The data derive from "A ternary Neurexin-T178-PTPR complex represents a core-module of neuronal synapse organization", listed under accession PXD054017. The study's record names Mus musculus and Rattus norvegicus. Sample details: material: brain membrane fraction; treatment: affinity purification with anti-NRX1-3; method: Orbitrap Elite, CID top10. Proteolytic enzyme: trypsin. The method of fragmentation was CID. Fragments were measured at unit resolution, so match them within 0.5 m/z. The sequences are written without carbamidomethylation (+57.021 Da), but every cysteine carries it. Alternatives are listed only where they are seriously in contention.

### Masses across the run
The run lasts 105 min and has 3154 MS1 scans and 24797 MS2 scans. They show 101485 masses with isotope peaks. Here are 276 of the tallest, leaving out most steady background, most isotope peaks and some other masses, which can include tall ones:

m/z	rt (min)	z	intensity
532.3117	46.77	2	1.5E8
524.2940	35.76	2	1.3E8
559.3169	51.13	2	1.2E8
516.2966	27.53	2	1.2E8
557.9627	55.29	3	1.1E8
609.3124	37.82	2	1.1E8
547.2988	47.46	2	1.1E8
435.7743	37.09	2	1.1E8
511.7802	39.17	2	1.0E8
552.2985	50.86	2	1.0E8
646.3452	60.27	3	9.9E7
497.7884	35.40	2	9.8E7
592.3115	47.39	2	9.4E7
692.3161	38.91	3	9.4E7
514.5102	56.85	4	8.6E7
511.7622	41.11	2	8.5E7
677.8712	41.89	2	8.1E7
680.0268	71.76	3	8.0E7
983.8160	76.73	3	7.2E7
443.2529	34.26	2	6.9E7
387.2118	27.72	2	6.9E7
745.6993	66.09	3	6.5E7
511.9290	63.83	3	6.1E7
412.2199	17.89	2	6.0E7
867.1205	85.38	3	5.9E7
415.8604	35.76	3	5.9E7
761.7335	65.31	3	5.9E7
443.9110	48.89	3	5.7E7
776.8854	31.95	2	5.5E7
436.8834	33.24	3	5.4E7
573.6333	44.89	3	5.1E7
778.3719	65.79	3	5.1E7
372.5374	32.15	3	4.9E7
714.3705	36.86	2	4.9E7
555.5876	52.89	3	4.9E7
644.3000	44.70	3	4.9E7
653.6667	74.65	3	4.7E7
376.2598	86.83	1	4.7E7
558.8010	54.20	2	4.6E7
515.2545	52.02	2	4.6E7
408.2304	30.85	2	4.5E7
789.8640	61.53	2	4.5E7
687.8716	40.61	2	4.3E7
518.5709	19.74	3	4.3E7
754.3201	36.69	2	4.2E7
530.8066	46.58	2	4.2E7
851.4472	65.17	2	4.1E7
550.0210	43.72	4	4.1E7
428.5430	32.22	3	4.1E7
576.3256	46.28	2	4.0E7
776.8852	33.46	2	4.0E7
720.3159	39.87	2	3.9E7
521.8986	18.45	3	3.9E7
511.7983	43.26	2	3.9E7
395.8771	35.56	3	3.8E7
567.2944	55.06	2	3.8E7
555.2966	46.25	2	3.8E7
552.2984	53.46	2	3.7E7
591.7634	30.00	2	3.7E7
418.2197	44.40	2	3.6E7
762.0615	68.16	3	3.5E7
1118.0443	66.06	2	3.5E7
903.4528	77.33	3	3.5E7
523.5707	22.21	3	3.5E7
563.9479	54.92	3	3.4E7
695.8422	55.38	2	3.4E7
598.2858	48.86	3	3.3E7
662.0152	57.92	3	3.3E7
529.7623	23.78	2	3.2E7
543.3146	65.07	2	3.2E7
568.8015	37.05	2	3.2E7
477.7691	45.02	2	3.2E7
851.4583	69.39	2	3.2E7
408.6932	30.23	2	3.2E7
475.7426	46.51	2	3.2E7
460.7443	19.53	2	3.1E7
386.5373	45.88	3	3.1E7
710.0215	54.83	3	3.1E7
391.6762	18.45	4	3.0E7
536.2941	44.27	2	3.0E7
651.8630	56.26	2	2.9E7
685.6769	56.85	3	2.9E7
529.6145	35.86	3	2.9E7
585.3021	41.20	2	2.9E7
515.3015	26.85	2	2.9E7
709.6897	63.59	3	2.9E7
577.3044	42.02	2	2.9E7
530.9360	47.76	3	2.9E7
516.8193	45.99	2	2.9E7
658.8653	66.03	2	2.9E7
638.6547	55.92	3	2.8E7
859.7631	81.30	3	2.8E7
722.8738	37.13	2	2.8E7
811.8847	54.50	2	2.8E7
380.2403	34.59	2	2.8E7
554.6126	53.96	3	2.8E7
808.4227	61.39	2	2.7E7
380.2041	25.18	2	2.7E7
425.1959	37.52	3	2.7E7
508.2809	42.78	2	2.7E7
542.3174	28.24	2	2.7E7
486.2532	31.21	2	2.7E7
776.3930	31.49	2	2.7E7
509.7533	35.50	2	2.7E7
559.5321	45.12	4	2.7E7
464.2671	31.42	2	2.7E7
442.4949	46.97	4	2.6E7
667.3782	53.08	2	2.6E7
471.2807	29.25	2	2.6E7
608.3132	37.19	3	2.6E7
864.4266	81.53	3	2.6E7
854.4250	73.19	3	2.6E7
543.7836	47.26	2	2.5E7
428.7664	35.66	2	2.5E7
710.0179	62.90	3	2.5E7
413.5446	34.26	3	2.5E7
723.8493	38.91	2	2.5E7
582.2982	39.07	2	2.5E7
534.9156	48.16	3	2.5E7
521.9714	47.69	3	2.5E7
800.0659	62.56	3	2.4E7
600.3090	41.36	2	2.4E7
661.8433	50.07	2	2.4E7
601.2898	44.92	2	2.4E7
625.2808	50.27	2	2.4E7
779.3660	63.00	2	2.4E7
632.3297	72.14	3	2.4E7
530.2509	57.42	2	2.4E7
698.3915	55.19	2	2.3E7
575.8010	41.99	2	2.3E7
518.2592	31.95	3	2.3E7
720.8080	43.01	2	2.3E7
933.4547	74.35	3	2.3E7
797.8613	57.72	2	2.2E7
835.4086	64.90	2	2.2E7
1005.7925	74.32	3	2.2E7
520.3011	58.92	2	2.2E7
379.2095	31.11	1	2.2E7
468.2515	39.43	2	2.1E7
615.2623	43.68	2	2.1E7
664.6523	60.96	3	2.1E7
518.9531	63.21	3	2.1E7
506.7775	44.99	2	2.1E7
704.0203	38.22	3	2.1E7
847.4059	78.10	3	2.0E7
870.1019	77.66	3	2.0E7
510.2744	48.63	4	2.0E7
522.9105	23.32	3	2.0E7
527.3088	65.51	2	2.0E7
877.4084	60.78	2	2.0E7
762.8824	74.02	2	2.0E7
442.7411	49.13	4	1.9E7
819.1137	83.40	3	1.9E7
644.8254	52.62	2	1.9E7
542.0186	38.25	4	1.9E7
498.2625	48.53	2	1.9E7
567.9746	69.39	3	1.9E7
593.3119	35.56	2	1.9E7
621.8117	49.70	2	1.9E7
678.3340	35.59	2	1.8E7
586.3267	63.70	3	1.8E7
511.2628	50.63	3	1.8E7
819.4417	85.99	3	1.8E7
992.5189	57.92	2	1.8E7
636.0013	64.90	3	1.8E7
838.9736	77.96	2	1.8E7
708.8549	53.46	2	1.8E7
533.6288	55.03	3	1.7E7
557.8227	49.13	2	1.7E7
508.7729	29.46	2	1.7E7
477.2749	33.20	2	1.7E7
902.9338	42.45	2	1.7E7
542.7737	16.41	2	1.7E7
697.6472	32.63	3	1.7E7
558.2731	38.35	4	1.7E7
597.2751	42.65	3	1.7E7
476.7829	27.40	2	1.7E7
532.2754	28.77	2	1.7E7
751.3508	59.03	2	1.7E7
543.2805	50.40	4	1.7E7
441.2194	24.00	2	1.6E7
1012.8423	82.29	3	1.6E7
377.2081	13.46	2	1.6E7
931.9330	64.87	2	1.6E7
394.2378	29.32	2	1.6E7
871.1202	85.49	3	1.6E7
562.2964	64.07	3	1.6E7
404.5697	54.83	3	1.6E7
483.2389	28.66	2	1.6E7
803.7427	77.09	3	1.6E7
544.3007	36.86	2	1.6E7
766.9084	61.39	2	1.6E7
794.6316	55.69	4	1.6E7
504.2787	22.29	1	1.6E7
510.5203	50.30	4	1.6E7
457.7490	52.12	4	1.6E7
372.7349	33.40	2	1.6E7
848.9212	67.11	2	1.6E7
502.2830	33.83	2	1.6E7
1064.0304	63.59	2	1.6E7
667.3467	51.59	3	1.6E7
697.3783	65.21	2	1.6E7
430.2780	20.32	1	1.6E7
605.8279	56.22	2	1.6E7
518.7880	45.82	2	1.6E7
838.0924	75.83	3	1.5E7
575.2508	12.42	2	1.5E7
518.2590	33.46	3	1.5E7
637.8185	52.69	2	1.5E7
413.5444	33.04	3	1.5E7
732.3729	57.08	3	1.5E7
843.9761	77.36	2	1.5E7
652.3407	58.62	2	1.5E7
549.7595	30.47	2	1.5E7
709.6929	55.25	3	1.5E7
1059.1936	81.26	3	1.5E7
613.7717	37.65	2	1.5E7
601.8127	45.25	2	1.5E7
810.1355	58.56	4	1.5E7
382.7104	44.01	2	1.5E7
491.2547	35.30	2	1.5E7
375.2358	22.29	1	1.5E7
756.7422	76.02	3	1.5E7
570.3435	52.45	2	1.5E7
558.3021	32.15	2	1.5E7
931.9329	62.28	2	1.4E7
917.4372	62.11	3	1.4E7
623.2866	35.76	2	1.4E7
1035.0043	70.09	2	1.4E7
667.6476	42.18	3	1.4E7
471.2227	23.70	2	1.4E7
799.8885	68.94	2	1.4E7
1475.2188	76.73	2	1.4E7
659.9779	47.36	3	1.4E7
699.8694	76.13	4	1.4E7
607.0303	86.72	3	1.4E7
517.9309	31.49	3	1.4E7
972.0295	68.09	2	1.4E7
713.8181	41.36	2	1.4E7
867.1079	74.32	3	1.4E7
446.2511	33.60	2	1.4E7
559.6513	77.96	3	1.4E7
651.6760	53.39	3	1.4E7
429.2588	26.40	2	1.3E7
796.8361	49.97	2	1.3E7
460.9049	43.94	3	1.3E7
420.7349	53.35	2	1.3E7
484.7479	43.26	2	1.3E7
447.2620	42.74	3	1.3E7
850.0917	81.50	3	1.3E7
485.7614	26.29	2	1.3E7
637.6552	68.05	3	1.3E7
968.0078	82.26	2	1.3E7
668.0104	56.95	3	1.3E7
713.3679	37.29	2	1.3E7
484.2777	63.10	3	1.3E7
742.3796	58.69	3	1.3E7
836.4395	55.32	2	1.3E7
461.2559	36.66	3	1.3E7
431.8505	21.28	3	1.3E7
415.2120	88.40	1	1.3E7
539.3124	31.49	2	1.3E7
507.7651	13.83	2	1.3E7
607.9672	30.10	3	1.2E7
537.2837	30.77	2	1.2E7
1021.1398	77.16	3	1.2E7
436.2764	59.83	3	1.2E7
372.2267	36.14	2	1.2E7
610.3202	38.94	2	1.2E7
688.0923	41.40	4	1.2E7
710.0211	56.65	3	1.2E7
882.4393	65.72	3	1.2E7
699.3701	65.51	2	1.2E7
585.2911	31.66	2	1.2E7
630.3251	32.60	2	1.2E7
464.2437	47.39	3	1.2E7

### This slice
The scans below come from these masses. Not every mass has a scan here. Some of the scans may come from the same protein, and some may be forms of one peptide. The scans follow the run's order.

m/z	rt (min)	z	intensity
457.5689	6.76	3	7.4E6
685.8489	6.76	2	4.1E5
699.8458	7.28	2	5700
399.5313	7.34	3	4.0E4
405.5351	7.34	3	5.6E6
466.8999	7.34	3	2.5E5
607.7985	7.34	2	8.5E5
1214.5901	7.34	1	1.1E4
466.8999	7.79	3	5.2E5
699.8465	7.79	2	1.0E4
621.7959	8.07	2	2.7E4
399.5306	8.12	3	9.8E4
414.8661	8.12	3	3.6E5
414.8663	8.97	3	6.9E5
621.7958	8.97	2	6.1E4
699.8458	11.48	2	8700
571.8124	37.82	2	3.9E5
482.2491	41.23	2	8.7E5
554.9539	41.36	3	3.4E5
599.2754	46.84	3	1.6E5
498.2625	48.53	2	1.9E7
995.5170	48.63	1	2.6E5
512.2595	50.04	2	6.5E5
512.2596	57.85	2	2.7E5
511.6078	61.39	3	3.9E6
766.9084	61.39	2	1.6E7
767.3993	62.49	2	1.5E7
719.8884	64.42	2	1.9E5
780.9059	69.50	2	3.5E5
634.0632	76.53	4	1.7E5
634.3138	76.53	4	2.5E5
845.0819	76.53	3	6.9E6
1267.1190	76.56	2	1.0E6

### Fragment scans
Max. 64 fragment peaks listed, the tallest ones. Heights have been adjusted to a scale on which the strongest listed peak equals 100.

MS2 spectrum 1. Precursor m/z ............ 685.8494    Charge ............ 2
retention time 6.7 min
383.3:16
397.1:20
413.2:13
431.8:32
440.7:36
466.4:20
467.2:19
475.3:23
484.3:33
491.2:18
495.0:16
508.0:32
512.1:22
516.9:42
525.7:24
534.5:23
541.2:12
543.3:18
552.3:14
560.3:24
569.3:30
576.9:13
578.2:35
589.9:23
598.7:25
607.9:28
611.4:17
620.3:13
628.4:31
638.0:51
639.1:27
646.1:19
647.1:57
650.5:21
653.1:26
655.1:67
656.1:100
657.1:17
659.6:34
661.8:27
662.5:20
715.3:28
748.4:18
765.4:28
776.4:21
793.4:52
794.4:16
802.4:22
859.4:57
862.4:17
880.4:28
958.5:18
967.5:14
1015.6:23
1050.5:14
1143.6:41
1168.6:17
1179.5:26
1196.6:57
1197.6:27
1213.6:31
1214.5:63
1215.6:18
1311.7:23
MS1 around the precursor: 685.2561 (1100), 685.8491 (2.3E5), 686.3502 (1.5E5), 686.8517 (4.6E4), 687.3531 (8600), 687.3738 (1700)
ID: RAGAGVGSHSSTQR
Assignment confidence: almost certain, 99%
Protein: Neurexin-2 (Nrxn2, E9Q7X7)
Peak identities:
y4	491.2
y5	578.2
y6	715.3
y7	802.4
y8	859.4
y9	958.5
y12	1143.6
y13	1214.5
y13++	607.9
b5	413.2
b6	512.1
b7	569.3
b9	793.4
b10	880.4
b10++	440.7
b11	967.5
b13	1196.6
y5-H2O	560.3
b7-NH3	552.3
b9-NH3	776.4
b10-H2O	862.4
b12-H2O	1050.5
b13-NH3	1179.5
a7	541.2
a9	765.4
a6 or b11++	484.3
b9 M+1	794.4
b13 M+1	1197.6
y13 M+1	1215.6

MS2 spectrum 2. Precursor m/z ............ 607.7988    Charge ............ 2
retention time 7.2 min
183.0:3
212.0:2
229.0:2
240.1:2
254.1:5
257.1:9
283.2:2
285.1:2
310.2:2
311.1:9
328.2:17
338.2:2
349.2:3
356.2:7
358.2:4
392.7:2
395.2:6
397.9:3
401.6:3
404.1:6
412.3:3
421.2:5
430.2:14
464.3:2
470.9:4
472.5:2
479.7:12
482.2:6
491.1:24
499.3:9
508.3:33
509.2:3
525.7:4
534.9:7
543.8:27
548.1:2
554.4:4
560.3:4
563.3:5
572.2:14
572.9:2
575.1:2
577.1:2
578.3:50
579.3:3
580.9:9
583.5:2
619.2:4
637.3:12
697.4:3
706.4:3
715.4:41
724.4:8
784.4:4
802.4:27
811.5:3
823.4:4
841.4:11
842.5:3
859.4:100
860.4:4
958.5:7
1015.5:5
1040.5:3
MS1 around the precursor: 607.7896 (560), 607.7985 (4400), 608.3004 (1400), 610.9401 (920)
Compared with scan 1, the neutral mass is about 156.10 Da lighter. Shared peaks include that scan's y4, y5, y6, y7, y8 and y9. Shifted by that mass: scan 1's b5 to 257.1 (b4 here), b6 to 356.2 (b5 here), b9 to 637.3 (b8 here), b10 to 724.4 (b9 here), b11 to 811.5 (b10 here).
ID: AGAGVGSHSSTQR
Assignment confidence: almost certain, 99%
Protein: Neurexin-2 (Nrxn2, E9Q7X7)
Peak identities:
y4	491.1
y5	578.3
y6	715.4
y6++	358.2
y7	802.4
y8	859.4
y8++	430.2
y9	958.5
y9++	479.7
y10	1015.5
y10++	508.3
y11++	543.8
y12++	572.2
b4	257.1
b5	356.2
b8	637.3
b9	724.4
b10	811.5
b12	1040.5
y2-H2O	285.1
y5-H2O	560.3
y6-H2O	697.4
y7-H2O	784.4
y8-H2O	841.4
y10-H2O++	499.3
b5-H2O	338.2
b6-H2O	395.2
b7-H2O	482.2
b8-H2O	619.2
b9-H2O	706.4
a5	328.2
y5 M+1	579.3
y8 M+1	860.4

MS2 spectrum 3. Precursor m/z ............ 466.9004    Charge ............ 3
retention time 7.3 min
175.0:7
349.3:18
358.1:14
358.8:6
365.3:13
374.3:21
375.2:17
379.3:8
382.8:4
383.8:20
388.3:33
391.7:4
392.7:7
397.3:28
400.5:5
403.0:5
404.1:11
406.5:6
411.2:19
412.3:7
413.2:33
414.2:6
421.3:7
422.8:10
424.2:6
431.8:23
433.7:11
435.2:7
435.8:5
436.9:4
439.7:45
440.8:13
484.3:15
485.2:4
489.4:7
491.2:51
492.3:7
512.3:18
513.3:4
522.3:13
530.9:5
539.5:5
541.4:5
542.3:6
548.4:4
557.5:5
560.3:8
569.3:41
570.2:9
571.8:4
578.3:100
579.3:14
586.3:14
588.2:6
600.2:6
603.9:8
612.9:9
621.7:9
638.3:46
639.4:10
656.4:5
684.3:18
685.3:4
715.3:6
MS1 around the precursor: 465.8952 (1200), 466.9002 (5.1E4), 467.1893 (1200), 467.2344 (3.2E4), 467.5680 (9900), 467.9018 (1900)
Relative to scan 1, this peptide measures about 28.00 Da heavier. Shared peaks include that scan's b5, b6, b7, y4, y5 and y6. Shifted by that mass, divided by the ion's charge: that scan's y13++ to 621.7.
ID: RAGAGVGS[+27.9949]HSSTQR
Assignment confidence: highly likely, 90%
Protein: Neurexin-2 (Nrxn2, E9Q7X7)
Peak identities:
y1	175.0
y3	404.1
y4	491.2
y5	578.3
y6	715.3
y10++	522.3
y12++	586.3
y13++	621.7
b5	413.2
b6	512.3
b7	569.3
b8	684.3
b9++	411.2
a6	484.3
b13++ or y13-H2O++	612.9
b5 M+1	414.2
y4 M+1	492.3
b6 M+1	513.3
b7 M+1	570.2
y5 M+1	579.3
b8 M+1	685.3

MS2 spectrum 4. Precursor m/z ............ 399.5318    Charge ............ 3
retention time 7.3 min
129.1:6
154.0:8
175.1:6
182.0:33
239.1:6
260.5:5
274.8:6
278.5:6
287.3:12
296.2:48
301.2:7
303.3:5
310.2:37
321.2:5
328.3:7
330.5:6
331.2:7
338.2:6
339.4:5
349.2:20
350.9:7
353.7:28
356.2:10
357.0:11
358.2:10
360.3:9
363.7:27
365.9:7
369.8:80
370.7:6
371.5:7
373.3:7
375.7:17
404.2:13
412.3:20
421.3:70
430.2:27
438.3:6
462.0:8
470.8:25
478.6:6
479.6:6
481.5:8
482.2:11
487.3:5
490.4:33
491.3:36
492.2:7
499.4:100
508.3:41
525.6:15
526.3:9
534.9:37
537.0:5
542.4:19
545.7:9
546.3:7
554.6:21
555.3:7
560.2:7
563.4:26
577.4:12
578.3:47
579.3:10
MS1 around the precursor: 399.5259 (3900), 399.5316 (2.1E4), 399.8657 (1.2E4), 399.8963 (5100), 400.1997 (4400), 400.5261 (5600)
ID: unassigned

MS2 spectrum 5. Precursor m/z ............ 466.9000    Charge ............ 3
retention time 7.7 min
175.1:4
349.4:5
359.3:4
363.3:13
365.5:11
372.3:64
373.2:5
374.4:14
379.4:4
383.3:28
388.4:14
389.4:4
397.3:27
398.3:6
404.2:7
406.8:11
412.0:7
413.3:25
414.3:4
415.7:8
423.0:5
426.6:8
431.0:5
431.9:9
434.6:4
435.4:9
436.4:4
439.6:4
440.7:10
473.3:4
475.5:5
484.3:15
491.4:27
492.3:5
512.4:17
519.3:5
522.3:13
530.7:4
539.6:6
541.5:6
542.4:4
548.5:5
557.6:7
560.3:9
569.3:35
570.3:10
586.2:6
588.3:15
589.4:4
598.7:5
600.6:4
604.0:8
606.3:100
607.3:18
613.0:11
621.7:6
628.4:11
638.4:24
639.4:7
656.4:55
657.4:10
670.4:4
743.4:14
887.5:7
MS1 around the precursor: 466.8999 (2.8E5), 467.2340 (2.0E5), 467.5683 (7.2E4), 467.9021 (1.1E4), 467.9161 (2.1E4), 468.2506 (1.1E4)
ID: RAGAGVGSHSST[+27.9949]QR
Assignment confidence: less likely, 35%
Close rivals: RAGAGVGSHSS[+27.9949]TQR (less likely, 30%); RAGAGVGSHS[+27.9949]STQR (less likely, 25%)
The peaks do not settle the modification site.
Protein: Neurexin-2 (Nrxn2, E9Q7X7)
Peak identities for the first candidate:
y1	175.1
y4	519.3
y5	606.3
y6	743.4
y7++	415.7
y8	887.5
y10++	522.3
b5	413.3
b6	512.4
b7	569.3
b8	656.4
b9++	397.3
b10++	440.7
y5-H2O	588.3
y7-H2O++	406.8
y8-H2O++	435.4
b8-H2O	638.4
b9-H2O++	388.4
b10-H2O++	431.9
y11+++ or y6++	372.3
b11++ or a6	484.3
b13++ or y13-H2O++	613.0
b7 M+1	570.3
y5-H2O M+1	589.4
y5 M+1	607.3
b8 M+1	657.4

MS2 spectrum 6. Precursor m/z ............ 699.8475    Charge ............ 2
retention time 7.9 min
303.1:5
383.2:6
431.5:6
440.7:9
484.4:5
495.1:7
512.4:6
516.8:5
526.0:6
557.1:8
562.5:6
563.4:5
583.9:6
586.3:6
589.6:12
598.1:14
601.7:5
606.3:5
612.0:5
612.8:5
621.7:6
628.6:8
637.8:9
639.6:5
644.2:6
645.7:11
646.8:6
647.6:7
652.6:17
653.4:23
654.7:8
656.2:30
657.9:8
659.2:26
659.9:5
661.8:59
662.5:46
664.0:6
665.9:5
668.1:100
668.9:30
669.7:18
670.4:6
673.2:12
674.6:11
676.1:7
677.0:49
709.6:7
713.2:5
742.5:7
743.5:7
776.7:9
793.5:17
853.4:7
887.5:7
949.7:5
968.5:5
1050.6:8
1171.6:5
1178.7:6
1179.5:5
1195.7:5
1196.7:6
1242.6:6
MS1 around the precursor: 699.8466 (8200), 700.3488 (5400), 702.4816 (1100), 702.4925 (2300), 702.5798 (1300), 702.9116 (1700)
ID: RAGAGVGSHSS[+27.9949]TQR
Assignment confidence: less likely, 35%
Close rivals: RAGAGVGSHSST[+27.9949]QR (less likely, 35%); RAGAGVGSHS[+27.9949]STQR (less likely, 15%)
The peaks do not settle the modification site.
Protein: Neurexin-2 (Nrxn2, E9Q7X7)
Peak identities for the first candidate:
y2	303.1
y5	606.3
y8	887.5
y12	1171.6
y13	1242.6
b6	512.4
b8	656.2
b9	793.5
b10++	440.7
y9-H2O	968.5
a6	484.4

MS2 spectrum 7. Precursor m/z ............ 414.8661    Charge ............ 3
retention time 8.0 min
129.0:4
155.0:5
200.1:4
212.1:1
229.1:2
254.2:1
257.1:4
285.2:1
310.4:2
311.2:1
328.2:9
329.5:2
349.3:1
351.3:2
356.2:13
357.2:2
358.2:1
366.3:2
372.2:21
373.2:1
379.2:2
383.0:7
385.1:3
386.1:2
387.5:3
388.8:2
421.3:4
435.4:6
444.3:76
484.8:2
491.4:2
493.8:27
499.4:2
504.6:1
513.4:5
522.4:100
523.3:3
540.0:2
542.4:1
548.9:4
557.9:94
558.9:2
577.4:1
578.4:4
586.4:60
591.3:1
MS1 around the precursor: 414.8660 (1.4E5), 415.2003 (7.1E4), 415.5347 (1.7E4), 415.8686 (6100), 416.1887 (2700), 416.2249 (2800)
Against scan 2, the neutral mass is about 27.99 Da heavier. Shared peaks include that scan's b4, b5, y4 and y5. Moved by the same mass, divided by the ion's charge: scan 2's y8++ to 444.3, y9++ to 493.8, y10++ to 522.4, y11++ to 557.9, y12++ to 586.4.
ID: AGAGVGS[+27.9949]HSSTQR
Assignment confidence: more likely than not, 65%
Close rivals: AGAGVGSHS[+27.9949]STQR (less likely, 20%)
The peaks do not settle the modification site.
Protein: Neurexin-2 (Nrxn2, E9Q7X7), if the peptide is right
Peak identities for the first candidate:
y4	491.4
y5	578.4
y8++	444.3
y9++	493.8
y10++	522.4
y11++	557.9
y11+++	372.2
y12++	586.4
b2	129.0
b3	200.1
b4	257.1
b5	356.2
a5	328.2
b5 M+1	357.2

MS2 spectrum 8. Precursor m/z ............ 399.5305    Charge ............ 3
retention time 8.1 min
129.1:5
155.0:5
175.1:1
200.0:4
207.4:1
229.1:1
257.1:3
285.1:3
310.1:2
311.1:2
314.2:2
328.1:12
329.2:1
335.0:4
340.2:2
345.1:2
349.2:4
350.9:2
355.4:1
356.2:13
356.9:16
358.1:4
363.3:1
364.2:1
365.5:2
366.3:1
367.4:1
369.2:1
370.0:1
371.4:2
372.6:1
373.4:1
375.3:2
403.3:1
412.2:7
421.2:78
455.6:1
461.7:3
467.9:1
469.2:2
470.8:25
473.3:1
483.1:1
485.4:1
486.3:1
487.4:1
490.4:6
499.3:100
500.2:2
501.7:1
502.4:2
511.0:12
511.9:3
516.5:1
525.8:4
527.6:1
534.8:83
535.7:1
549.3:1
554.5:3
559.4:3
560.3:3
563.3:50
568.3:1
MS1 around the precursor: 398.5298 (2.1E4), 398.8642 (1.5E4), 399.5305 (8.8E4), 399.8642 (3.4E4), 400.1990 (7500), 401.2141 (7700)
Relative to scan 2, this peptide measures about 18.01 Da lighter. Shared peaks include that scan's b4 and b5. Moved by the same mass, divided by the ion's charge: that scan's y5 to 560.3, y6++ to 349.2, y8++ to 421.2, y9++ to 470.8, y10++ to 499.3.
ID: AGAGVGSHSST[-18.0106]QR
Assignment confidence: about even, 55%
Close rivals: AGAGVGSHSS[-18.0106]TQR (less likely, 20%); AGAGVGSHS[-18.0106]STQR (less likely, 10%)
The peaks do not settle the modification site.
Protein: Neurexin-2 (Nrxn2, E9Q7X7)
Peak identities for the first candidate:
y5	560.3
y6++	349.2
y8++	421.2
y9++	470.8
y10++	499.3
y11++	534.8
y11+++	356.9
y12++	563.3
b2	129.1
b4	257.1
b5	356.2
a5	328.1

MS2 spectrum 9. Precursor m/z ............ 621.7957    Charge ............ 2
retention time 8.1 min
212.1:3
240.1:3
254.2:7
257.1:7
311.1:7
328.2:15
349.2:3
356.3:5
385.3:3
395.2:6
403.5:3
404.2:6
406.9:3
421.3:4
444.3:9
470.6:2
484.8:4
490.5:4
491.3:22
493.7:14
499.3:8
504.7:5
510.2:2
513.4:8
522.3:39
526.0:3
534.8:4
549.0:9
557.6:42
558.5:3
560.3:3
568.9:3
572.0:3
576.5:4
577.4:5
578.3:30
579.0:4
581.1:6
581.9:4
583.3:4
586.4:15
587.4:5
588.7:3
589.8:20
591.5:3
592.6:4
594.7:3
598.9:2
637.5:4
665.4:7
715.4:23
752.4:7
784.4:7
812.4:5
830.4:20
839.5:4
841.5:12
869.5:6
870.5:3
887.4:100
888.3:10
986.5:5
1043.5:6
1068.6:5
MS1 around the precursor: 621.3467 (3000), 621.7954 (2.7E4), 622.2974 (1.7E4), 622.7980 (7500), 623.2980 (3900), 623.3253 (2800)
Against scan 2, this peptide measures about 27.99 Da heavier. Recurring here: that scan's b4, b5, y4, y5 and y6. Moved by the same mass: that scan's b8 to 665.4, b9 to 752.4, b10 to 839.5, b12 to 1068.6, y7 to 830.4.
ID: AGAGVGS[+27.9949]HSSTQR
Assignment confidence: highly likely, 90%
Protein: Neurexin-2 (Nrxn2, E9Q7X7)
Peak identities:
y3	404.2
y4	491.3
y5	578.3
y6	715.4
y7	830.4
y8	887.4
y8++	444.3
y9	986.5
y9++	493.7
y10	1043.5
y10++	522.3
y11++	557.6
y12++	586.4
b4	257.1
b5	356.3
b8	665.4
b9	752.4
b10	839.5
b12	1068.6
y5-H2O	560.3
y7-H2O	812.4
y8-H2O	869.5
y11-H2O++	549.0
b6-H2O	395.2
b7-H2O	510.2
a5	328.2
y8-H2O M+1	870.5
y8 M+1	888.3

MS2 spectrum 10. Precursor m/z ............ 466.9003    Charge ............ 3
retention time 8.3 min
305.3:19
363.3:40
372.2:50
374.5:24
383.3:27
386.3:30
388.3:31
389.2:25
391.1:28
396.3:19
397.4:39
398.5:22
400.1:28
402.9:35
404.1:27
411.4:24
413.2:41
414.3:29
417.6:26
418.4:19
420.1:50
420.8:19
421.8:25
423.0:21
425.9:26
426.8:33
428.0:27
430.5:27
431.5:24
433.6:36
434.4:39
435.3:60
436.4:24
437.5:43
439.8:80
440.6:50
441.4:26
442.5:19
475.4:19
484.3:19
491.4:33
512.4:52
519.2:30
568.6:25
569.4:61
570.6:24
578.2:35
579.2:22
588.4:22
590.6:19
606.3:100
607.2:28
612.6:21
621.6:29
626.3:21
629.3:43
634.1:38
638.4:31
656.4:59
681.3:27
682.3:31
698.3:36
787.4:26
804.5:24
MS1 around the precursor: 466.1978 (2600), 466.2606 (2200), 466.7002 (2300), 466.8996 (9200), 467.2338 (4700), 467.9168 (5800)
Same precursor as scan 3. A modification may sit on another residue here, which would move the fragments between the two sites. The peaks in common include scan 3's b5, b6 and b7.
ID: RAGAGVGSHSS[+27.9949]TQR
Assignment confidence: about even, 60%
Close rivals: RAGAGVGSHSST[+27.9949]QR (less likely, 20%); RAGAGVGSHS[+27.9949]STQR (less likely, 10%)
The peaks do not settle the modification site.
Protein: Neurexin-2 (Nrxn2, E9Q7X7)
Peak identities for the first candidate:
y4	519.2
y5	606.3
b5	413.2
b6	512.4
b7	569.4
b8	656.4
b9++	397.4
y5-H2O	588.4
a6	484.3
y11+++ or y6++	372.2
b7 M+1	570.6
y5 M+1	607.2

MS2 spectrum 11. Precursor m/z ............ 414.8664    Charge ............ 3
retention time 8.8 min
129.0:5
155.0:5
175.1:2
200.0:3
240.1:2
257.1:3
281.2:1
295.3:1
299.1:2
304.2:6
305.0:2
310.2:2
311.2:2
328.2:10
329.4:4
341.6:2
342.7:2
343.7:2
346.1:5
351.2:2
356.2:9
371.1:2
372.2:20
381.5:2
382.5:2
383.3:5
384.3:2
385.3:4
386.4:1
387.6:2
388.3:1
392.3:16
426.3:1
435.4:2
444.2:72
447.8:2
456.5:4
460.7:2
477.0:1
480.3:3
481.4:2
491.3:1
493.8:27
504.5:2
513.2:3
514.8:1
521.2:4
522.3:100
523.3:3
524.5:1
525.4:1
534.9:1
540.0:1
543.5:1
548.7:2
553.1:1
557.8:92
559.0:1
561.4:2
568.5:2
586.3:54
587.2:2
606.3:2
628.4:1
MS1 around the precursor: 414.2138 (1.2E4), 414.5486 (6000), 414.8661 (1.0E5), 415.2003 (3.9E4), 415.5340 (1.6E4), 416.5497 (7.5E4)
The same neutral mass as scan 9, in a different charge state. A modification may sit on another residue here, which would move the fragments between the two sites. Shared peaks include that scan's b4, b5, y8++, y9++, y10++, y11++ and y12++.
ID: AGAGVGSHS[+27.9949]STQR
Assignment confidence: more likely than not, 70%
Close rivals: AGAGVGSHSS[+27.9949]TQR (less likely, 10%)
The peaks do not settle the modification site.
Protein: Neurexin-2 (Nrxn2, E9Q7X7)
Peak identities for the first candidate:
y5	606.3
y6++	372.2
y8++	444.2
y9++	493.8
y10++	522.3
y11++	557.8
y12++	586.3
b2	129.0
b3	200.0
b4	257.1
b5	356.2
a5	328.2

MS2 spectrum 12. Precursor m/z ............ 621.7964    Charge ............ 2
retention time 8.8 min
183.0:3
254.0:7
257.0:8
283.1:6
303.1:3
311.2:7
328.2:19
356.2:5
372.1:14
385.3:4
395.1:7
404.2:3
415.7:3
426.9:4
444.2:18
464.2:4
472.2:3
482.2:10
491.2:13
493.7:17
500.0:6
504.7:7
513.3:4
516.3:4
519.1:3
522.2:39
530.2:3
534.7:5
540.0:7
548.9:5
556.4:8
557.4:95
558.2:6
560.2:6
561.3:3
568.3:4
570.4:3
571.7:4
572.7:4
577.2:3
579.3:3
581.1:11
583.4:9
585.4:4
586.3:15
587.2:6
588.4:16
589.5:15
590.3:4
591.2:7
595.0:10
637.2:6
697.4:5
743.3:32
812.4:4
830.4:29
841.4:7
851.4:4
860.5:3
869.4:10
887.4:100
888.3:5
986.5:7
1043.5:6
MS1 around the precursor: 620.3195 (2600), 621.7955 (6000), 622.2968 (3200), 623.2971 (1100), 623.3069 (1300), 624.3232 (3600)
Same precursor as scan 9. A modification may sit on another residue here, which would move the fragments between the two sites. Shared peaks include scan 9's y7, y8, y8++, y9, y9++, y10, y10++ and y12++.
ID: AGAGVGSHS[+27.9949]STQR
Assignment confidence: about even, 60%
Close rivals: AGAGVGSHSS[+27.9949]TQR (less likely, 30%)
The peaks do not settle the modification site.
Protein: Neurexin-2 (Nrxn2, E9Q7X7)
Peak identities for the first candidate:
y2	303.1
y3	404.2
y4	491.2
y6	743.3
y6++	372.1
y7	830.4
y7++	415.7
y8	887.4
y8++	444.2
y9	986.5
y9++	493.7
y10	1043.5
y10++	522.2
y12++	586.3
b4	257.0
b5	356.2
b8	637.2
y5-H2O	588.4
y7-H2O	812.4
y8-H2O	869.4
b7-H2O	482.2
a5	328.2
a7	472.2
y8 M+1	888.3

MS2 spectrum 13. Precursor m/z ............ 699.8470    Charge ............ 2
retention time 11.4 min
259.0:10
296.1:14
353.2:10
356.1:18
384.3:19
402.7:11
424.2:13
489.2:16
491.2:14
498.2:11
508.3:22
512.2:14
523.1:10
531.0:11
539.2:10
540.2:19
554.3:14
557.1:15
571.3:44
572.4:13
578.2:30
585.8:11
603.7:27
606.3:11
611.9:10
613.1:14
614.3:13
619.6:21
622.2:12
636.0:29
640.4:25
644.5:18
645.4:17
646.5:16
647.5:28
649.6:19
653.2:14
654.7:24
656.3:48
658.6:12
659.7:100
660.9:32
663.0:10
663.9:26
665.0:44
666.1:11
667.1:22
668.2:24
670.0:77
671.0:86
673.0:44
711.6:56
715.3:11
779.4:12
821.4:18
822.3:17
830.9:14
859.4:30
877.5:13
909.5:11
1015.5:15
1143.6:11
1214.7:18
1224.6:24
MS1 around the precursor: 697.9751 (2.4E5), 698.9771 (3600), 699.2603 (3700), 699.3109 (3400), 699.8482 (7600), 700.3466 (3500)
The same neutral mass as scan 3, in a different charge state, but 4 min later. A modification may sit on another residue here, which would move the fragments between the two sites. The peaks in common include scan 3's y4, y5 and y6.
ID: [+27.9949]-RAGAGVGSHSSTQR
Assignment confidence: more likely than not, 65%
Protein: Neurexin-2 (Nrxn2, E9Q7X7), if the peptide is right
Peak identities:
y4	491.2
y5	578.2
y6	715.3
y8	859.4
y10	1015.5
y10++	508.3
y12	1143.6
y13	1214.7
b4	384.3
b9	821.4
b13	1224.6
b3-NH3	296.1
b5-NH3	424.2
a6	512.2
a8	656.3

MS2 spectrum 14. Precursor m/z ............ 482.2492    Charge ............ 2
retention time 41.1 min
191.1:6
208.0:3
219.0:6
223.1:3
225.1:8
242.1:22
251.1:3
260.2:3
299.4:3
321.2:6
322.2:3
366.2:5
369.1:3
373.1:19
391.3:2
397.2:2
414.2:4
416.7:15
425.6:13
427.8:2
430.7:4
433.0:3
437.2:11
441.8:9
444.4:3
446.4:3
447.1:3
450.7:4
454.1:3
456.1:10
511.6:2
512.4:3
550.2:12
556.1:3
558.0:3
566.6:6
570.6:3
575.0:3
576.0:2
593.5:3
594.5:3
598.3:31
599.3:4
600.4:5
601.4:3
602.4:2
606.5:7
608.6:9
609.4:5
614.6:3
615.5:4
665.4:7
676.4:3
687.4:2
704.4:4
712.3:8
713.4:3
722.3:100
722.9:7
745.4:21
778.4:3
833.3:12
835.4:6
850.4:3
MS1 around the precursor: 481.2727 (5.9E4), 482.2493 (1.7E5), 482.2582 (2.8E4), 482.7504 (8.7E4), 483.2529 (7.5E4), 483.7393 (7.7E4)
ID: LQGDLS[+27.9949]FR
Assignment confidence: highly likely, 90%
Protein: Neurexin-2 (Nrxn2, E9Q7X7)
Peak identities:
y2	322.2
y3	437.2
y4	550.2
y6	722.3
y7	850.4
y7++	425.6
b2	242.1
b4	414.2
y6-H2O	704.4
y7-NH3	833.3
y7-H2O++	416.7
b2-NH3	225.1
b4-NH3	397.2

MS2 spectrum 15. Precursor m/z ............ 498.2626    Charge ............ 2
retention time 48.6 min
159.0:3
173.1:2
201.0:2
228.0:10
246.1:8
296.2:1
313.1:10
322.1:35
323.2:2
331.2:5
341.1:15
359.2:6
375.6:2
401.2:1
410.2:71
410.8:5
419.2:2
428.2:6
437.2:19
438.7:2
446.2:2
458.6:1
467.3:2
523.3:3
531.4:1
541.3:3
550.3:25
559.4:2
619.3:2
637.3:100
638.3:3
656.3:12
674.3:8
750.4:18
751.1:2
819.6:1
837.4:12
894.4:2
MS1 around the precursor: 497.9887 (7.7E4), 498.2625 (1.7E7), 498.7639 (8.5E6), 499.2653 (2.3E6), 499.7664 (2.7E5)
ID: TGSISLDFR
Assignment confidence: almost certain, 99%
Protein: Neurexin-2 (Nrxn2, E9Q7X7)
Peak identities:
y2	322.1
y3	437.2
y4	550.3
y5	637.3
y6	750.4
y7	837.4
b2	159.0
b3	246.1
b4	359.2
b5	446.2
b7	674.3
y5-H2O	619.3
y7-H2O++	410.2
b3-H2O	228.0
b4-H2O	341.1
b5-H2O	428.2
b6-H2O	541.3
b7-H2O	656.3
a4	331.2
y5 M+1	638.3

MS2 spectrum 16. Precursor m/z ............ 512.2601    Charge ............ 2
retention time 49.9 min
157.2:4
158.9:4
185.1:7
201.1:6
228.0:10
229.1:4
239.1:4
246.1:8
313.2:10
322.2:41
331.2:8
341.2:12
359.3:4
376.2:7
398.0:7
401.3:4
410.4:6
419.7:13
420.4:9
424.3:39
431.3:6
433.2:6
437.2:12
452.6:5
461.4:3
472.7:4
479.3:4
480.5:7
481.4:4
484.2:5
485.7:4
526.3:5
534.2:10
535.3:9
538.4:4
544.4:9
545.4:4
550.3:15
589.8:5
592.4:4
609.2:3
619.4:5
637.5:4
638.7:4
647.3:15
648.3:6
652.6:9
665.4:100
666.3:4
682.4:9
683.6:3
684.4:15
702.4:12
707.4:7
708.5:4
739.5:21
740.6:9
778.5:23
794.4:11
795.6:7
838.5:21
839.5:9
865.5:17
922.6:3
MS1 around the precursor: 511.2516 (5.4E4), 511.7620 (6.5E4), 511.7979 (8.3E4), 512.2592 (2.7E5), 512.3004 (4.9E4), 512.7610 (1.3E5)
Relative to scan 15, this peptide measures about 27.99 Da heavier. Shared peaks include scan 15's b3, b4, y2, y3 and y4. Shifted by that mass: that scan's b7 to 702.4, y5 to 665.4, y6 to 778.5, y7 to 865.5.
ID: TGSIS[+27.9949]LDFR
Assignment confidence: highly likely, 90%
Protein: Neurexin-2 (Nrxn2, E9Q7X7)
Peak identities:
y2	322.2
y3	437.2
y4	550.3
y5	665.4
y6	778.5
y7	865.5
y7++	433.2
y8	922.6
b3	246.1
b4	359.3
b7	702.4
y1-H2O	157.2
y5-H2O	647.3
y7-H2O++	424.3
b3-H2O	228.0
b4-H2O	341.2
b7-H2O	684.4
a4	331.2
y5 M+1	666.3

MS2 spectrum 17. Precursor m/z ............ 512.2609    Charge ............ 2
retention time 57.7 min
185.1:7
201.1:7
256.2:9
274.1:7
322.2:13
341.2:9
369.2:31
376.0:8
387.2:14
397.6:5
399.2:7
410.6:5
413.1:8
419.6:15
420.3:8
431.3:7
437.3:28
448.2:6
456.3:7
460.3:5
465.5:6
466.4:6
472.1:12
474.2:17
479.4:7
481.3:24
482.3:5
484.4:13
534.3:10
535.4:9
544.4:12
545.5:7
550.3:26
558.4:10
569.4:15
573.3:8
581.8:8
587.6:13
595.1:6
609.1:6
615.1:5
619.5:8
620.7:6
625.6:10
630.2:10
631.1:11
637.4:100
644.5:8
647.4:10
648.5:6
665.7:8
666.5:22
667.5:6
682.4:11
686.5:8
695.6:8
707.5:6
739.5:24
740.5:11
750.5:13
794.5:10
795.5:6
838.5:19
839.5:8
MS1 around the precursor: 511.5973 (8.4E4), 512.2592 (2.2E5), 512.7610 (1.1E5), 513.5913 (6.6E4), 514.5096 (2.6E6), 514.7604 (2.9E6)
The same precursor as scan 16, but 8 min later. A modification may sit on another residue here, which would move the fragments between the two sites. Shared peaks include that scan's y2, y3 and y4.
ID: [+27.9949]-TGSISLDFR
Assignment confidence: more likely than not, 80%
Close rivals: TGS[+27.9949]ISLDFR (less likely, 5%)
The peaks do not settle the modification site.
Protein: Neurexin-2 (Nrxn2, E9Q7X7)
Peak identities for the first candidate:
y2	322.2
y3	437.3
y4	550.3
y5	637.4
y6	750.5
b3	274.1
b4	387.2
b5	474.2
y3-NH3	420.3
b3-H2O	256.2
b4-H2O	369.2
b5-H2O	456.3
b6-H2O	569.4

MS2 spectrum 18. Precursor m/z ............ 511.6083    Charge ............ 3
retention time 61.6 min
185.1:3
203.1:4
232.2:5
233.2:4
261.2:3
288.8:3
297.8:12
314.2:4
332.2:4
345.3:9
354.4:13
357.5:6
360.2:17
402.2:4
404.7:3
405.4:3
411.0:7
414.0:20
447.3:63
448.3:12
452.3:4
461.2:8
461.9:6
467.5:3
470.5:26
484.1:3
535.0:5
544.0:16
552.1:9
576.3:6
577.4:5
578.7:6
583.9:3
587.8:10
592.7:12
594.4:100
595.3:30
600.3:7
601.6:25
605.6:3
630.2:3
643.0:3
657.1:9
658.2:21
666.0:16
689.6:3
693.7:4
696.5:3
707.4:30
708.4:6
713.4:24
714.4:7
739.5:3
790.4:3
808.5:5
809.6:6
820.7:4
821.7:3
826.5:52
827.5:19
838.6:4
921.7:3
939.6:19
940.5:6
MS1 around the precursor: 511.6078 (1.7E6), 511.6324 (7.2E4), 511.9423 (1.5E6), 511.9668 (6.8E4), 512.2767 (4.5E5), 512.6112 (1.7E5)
ID: TTEPNGLLLFSQGR
Assignment confidence: almost certain, 99%
Protein: Neurexin-2 (Nrxn2, E9Q7X7)
Peak identities:
y2	232.2
y3	360.2
y4	447.3
y5	594.4
y5++	297.8
y6	707.4
y6++	354.4
y7	820.7
y7++	411.0
y8++	467.5
y11++	601.6
y12++	666.0
b2	203.1
b3	332.2
b6	600.3
b7	713.4
b8	826.5
b8++	414.0
b9	939.6
b9++	470.5
b11++	587.8
y5-H2O	576.3
y12-H2O++	657.1
b3-H2O	314.2
b8-H2O	808.5
b10++ or y10-H2O++	544.0
y4 M+1	448.3
y5 M+1	595.3
y6 M+1	708.4
b7 M+1	714.4
b8 M+1	827.5
b9 M+1	940.5

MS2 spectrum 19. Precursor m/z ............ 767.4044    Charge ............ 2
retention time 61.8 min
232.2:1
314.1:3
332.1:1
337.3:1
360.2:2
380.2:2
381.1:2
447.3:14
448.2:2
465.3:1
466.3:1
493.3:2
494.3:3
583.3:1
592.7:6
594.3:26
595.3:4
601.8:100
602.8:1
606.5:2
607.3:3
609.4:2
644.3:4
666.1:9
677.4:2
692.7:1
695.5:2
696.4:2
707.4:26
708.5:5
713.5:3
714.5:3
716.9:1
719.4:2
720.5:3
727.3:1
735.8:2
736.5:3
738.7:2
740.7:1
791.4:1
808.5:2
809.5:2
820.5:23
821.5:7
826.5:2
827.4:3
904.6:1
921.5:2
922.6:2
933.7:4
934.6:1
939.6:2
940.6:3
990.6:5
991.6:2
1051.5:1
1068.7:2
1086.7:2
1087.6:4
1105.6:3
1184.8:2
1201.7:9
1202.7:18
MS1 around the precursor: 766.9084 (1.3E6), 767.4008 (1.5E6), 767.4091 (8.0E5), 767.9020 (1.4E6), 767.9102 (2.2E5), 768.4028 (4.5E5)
Against scan 18, this peptide measures about 0.99 Da heavier. Recurring here: scan 18's y3, y4, y5, y6, y7, y11++ and y12++.
ID: TTEPN[+0.9840]GLLLFSQGR
Assignment confidence: more likely than not, 65%
Close rivals: TTEPNGLLLFSQGR via the M+1 peak (less likely, 10%); TTEPNGLLLFSQ[+0.9840]GR (less likely, 5%)
Protein: Neurexin-2 (Nrxn2, E9Q7X7), if the peptide is right
Peak identities for the first candidate:
y3	360.2
y4	447.3
y5	594.3
y6	707.4
y7	820.5
y8	933.7
y9	990.6
y10	1105.6
y11	1202.7
y11++	601.8
y12++	666.1
b7	714.5
b8	827.4
b9	940.6
b3-H2O	314.1
y4 M+1	448.2
y5 M+1	595.3
y6 M+1	708.5
y7 M+1	821.5
y8 M+1	934.6
y9 M+1	991.6

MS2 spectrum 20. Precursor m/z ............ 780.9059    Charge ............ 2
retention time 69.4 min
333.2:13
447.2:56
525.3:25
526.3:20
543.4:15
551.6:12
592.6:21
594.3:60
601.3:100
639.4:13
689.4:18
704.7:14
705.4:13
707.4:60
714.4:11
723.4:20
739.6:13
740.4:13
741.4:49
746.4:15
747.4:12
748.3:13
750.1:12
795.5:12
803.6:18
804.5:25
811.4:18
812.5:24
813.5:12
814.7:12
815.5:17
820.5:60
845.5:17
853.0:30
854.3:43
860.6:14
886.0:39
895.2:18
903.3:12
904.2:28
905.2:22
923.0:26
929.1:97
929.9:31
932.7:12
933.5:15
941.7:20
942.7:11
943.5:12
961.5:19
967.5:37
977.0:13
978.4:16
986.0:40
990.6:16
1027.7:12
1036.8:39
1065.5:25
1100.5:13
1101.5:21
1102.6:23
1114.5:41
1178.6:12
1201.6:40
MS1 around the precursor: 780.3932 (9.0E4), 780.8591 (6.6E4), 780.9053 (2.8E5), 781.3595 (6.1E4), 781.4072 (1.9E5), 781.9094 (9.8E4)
Compared with scan 18, the neutral mass is about 27.99 Da heavier. Shared peaks include scan 18's y4, y5, y6, y7 and y11++. Shifted by that mass: that scan's b7 to 741.4, b9 to 967.5.
ID: [+27.9949]-TTEPNGLLLFSQGR
Assignment confidence: more likely than not, 65%
Close rivals: T[+27.9949]TEPNGLLLFSQGR (less likely, 10%); TT[+27.9949]EPNGLLLFSQGR (less likely, 10%)
The peaks do not settle the modification site.
Protein: Neurexin-2 (Nrxn2, E9Q7X7)
Peak identities for the first candidate:
y4	447.2
y5	594.3
y6	707.4
y7	820.5
y8	933.5
y9	990.6
y11++	601.3
b7	741.4
b9	967.5
b10	1114.5
y6-H2O	689.4
b7-H2O	723.4
a5	543.4
y11 or b11	1201.6

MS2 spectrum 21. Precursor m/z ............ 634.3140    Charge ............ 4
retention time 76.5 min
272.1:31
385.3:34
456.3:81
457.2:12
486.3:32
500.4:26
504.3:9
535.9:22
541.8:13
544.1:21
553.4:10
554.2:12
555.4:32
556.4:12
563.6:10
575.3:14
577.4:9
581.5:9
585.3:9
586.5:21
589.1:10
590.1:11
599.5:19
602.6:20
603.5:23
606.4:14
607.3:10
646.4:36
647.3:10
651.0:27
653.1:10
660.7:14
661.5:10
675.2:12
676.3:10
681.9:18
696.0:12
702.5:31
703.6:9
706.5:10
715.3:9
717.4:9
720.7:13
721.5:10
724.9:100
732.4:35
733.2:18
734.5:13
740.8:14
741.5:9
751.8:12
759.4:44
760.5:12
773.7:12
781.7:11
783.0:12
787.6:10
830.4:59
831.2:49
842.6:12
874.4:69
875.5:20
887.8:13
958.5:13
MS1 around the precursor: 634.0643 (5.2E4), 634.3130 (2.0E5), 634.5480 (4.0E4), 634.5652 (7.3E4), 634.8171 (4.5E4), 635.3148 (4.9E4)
ID: CEDVAALDPVTFESPEAFVALPR via the M+1 peak
Assignment confidence: almost certain, 99%
Protein: Neurexin-2 (Nrxn2, E9Q7X7)
Peak identities:
y2	272.1
y3	385.3
y4	456.3
y5	555.4
y6	702.5
y12++	681.9
y13++	732.4
y15++	830.4
b5	575.3
b6	646.4
b7	759.4
b8	874.4
b11++	586.5
b11-H2O++	577.4
y4 M+1	457.2
y5 M+1	556.4
b6 M+1	647.3
y6 M+1	703.6
b7 M+1	760.5
b8 M+1	875.5

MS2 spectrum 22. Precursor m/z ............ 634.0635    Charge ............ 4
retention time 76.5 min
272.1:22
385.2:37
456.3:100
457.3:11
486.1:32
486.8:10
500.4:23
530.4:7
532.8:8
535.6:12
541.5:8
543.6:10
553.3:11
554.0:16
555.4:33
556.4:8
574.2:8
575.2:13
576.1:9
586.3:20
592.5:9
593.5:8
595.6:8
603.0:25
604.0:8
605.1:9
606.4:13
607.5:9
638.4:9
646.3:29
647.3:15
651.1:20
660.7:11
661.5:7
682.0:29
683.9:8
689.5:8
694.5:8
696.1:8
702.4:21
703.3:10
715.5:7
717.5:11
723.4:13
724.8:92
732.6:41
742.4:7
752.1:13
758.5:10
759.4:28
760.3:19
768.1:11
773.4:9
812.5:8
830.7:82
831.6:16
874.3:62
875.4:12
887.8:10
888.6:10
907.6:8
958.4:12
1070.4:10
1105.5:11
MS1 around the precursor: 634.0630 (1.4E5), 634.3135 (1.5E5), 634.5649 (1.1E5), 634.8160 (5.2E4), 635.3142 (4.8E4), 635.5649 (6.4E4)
ID: CEDVAALDPVTFESPEAFVALPR
Assignment confidence: almost certain, 99%
Protein: Neurexin-2 (Nrxn2, E9Q7X7)
Peak identities:
y2	272.1
y3	385.2
y4	456.3
y5	555.4
y6	702.4
y9++	500.4
y12++	682.0
y13++	732.6
y15++	830.7
b5	575.2
b6	646.3
b7	759.4
b8	874.3
b10	1070.4
b11++	586.3
b14++	768.1
b13-H2O++	715.5
b4-H2O or b9++	486.1
y4 M+1	457.3
y5 M+1	556.4
b6 M+1	647.3
y6 M+1	703.3
b8 M+1	875.4

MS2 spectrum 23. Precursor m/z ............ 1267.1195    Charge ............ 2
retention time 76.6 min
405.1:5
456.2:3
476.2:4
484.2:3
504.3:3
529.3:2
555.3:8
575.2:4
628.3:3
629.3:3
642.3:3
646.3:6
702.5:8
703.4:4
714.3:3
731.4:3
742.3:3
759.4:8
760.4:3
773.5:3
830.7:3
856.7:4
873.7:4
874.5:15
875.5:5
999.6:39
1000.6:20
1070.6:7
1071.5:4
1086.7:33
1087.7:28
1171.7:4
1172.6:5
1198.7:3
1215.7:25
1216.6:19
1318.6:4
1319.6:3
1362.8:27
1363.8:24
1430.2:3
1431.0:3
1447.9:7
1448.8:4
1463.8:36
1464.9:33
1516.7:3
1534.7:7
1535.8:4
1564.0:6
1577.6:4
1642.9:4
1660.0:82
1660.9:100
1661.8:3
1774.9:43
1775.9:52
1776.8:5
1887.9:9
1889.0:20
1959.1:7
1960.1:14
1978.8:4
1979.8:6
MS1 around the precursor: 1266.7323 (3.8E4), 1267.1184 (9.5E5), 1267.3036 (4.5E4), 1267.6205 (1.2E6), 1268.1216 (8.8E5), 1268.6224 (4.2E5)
Same neutral mass as scan 22, in a different charge state and at about the same time. Shared peaks include that scan's b6, b7, b8, b10, y4, y5, y6 and y15++.
ID: CEDVAALDPVTFESPEAFVALPR
Assignment confidence: almost certain, 99%
Protein: Neurexin-2 (Nrxn2, E9Q7X7)
Peak identities:
y4	456.2
y5	555.3
y6	702.5
y7	773.5
y9	999.6
y10	1086.7
y11	1215.7
y12	1362.8
y13	1463.8
y15	1660.0
y15++	830.7
y16	1774.9
y17	1887.9
y18	1959.1
b3	405.1
b4	504.3
b5	575.2
b6	646.3
b7	759.4
b8	874.5
b10	1070.6
b11	1171.7
b12	1318.6
b14	1534.7
y11-NH3	1198.7
y15-NH3	1642.9
b6-H2O	628.3
b6-NH3	629.3
b14-H2O	1516.7
a4	476.2
a7	731.4
y6 M+1	703.4
b7 M+1	760.4
b8 M+1	875.5
y9 M+1	1000.6
b10 M+1	1071.5
y10 M+1	1087.7
y11 M+1	1216.6
b12 M+1	1319.6
y12 M+1	1363.8
y13 M+1	1464.9
b14 M+1	1535.8
y15 M+1	1660.9
y16 M+1	1775.9

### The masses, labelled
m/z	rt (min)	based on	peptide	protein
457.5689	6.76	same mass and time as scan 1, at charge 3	RAGAGVGSHSSTQR	Nrxn2
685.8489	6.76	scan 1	RAGAGVGSHSSTQR	Nrxn2
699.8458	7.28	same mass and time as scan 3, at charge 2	RAGAGVGS[+27.9949]HSSTQR	Nrxn2
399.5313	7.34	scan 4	unlabelled	-
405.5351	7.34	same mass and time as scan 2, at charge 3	AGAGVGSHSSTQR	Nrxn2
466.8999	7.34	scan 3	RAGAGVGS[+27.9949]HSSTQR	Nrxn2
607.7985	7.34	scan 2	AGAGVGSHSSTQR	Nrxn2
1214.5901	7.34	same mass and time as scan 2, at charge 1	AGAGVGSHSSTQR	Nrxn2
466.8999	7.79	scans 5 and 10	RAGAGVGSHSS[+27.9949]TQR (site uncertain)	Nrxn2
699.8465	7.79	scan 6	RAGAGVGSHSS[+27.9949]TQR (site uncertain)	Nrxn2
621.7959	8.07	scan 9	AGAGVGS[+27.9949]HSSTQR	Nrxn2
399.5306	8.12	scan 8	AGAGVGSHSST[-18.0106]QR (site uncertain)	Nrxn2
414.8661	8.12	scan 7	AGAGVGS[+27.9949]HSSTQR (uncertain)	Nrxn2, if the peptide is right
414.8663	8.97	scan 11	AGAGVGSHS[+27.9949]STQR (site uncertain)	Nrxn2
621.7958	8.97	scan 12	AGAGVGSHS[+27.9949]STQR (site uncertain)	Nrxn2
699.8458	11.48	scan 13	[+27.9949]-RAGAGVGSHSSTQR (uncertain)	Nrxn2, if the peptide is right
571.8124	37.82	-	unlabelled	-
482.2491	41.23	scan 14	LQGDLS[+27.9949]FR	Nrxn2
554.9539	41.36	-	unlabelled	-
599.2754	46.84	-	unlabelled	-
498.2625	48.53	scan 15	TGSISLDFR	Nrxn2
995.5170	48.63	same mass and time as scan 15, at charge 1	TGSISLDFR	Nrxn2
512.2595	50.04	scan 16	TGSIS[+27.9949]LDFR	Nrxn2
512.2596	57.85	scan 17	[+27.9949]-TGSISLDFR (site uncertain)	Nrxn2
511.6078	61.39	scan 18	TTEPNGLLLFSQGR	Nrxn2
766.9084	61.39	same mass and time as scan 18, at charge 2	TTEPNGLLLFSQGR	Nrxn2
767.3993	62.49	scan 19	TTEPN[+0.9840]GLLLFSQGR (uncertain)	Nrxn2, if the peptide is right
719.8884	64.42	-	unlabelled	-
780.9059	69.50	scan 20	[+27.9949]-TTEPNGLLLFSQGR (site uncertain)	Nrxn2
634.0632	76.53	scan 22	CEDVAALDPVTFESPEAFVALPR	Nrxn2
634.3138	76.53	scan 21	CEDVAALDPVTFESPEAFVALPR via the M+1 peak	Nrxn2
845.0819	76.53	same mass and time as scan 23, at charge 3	CEDVAALDPVTFESPEAFVALPR	Nrxn2
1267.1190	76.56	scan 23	CEDVAALDPVTFESPEAFVALPR	Nrxn2

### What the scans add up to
- Scans 1, 2, 3, 5, 6, 8, 9, 10, 11, 12, 14, 15, 16, 17, 18, 20, 21, 22 and 23: 6 peptides of Neurexin-2 (Nrxn2, E9Q7X7). These scans cover residues 478-508 and 514-550 of its 1710 residues. Scans 7, 13 and 19 may belong here too.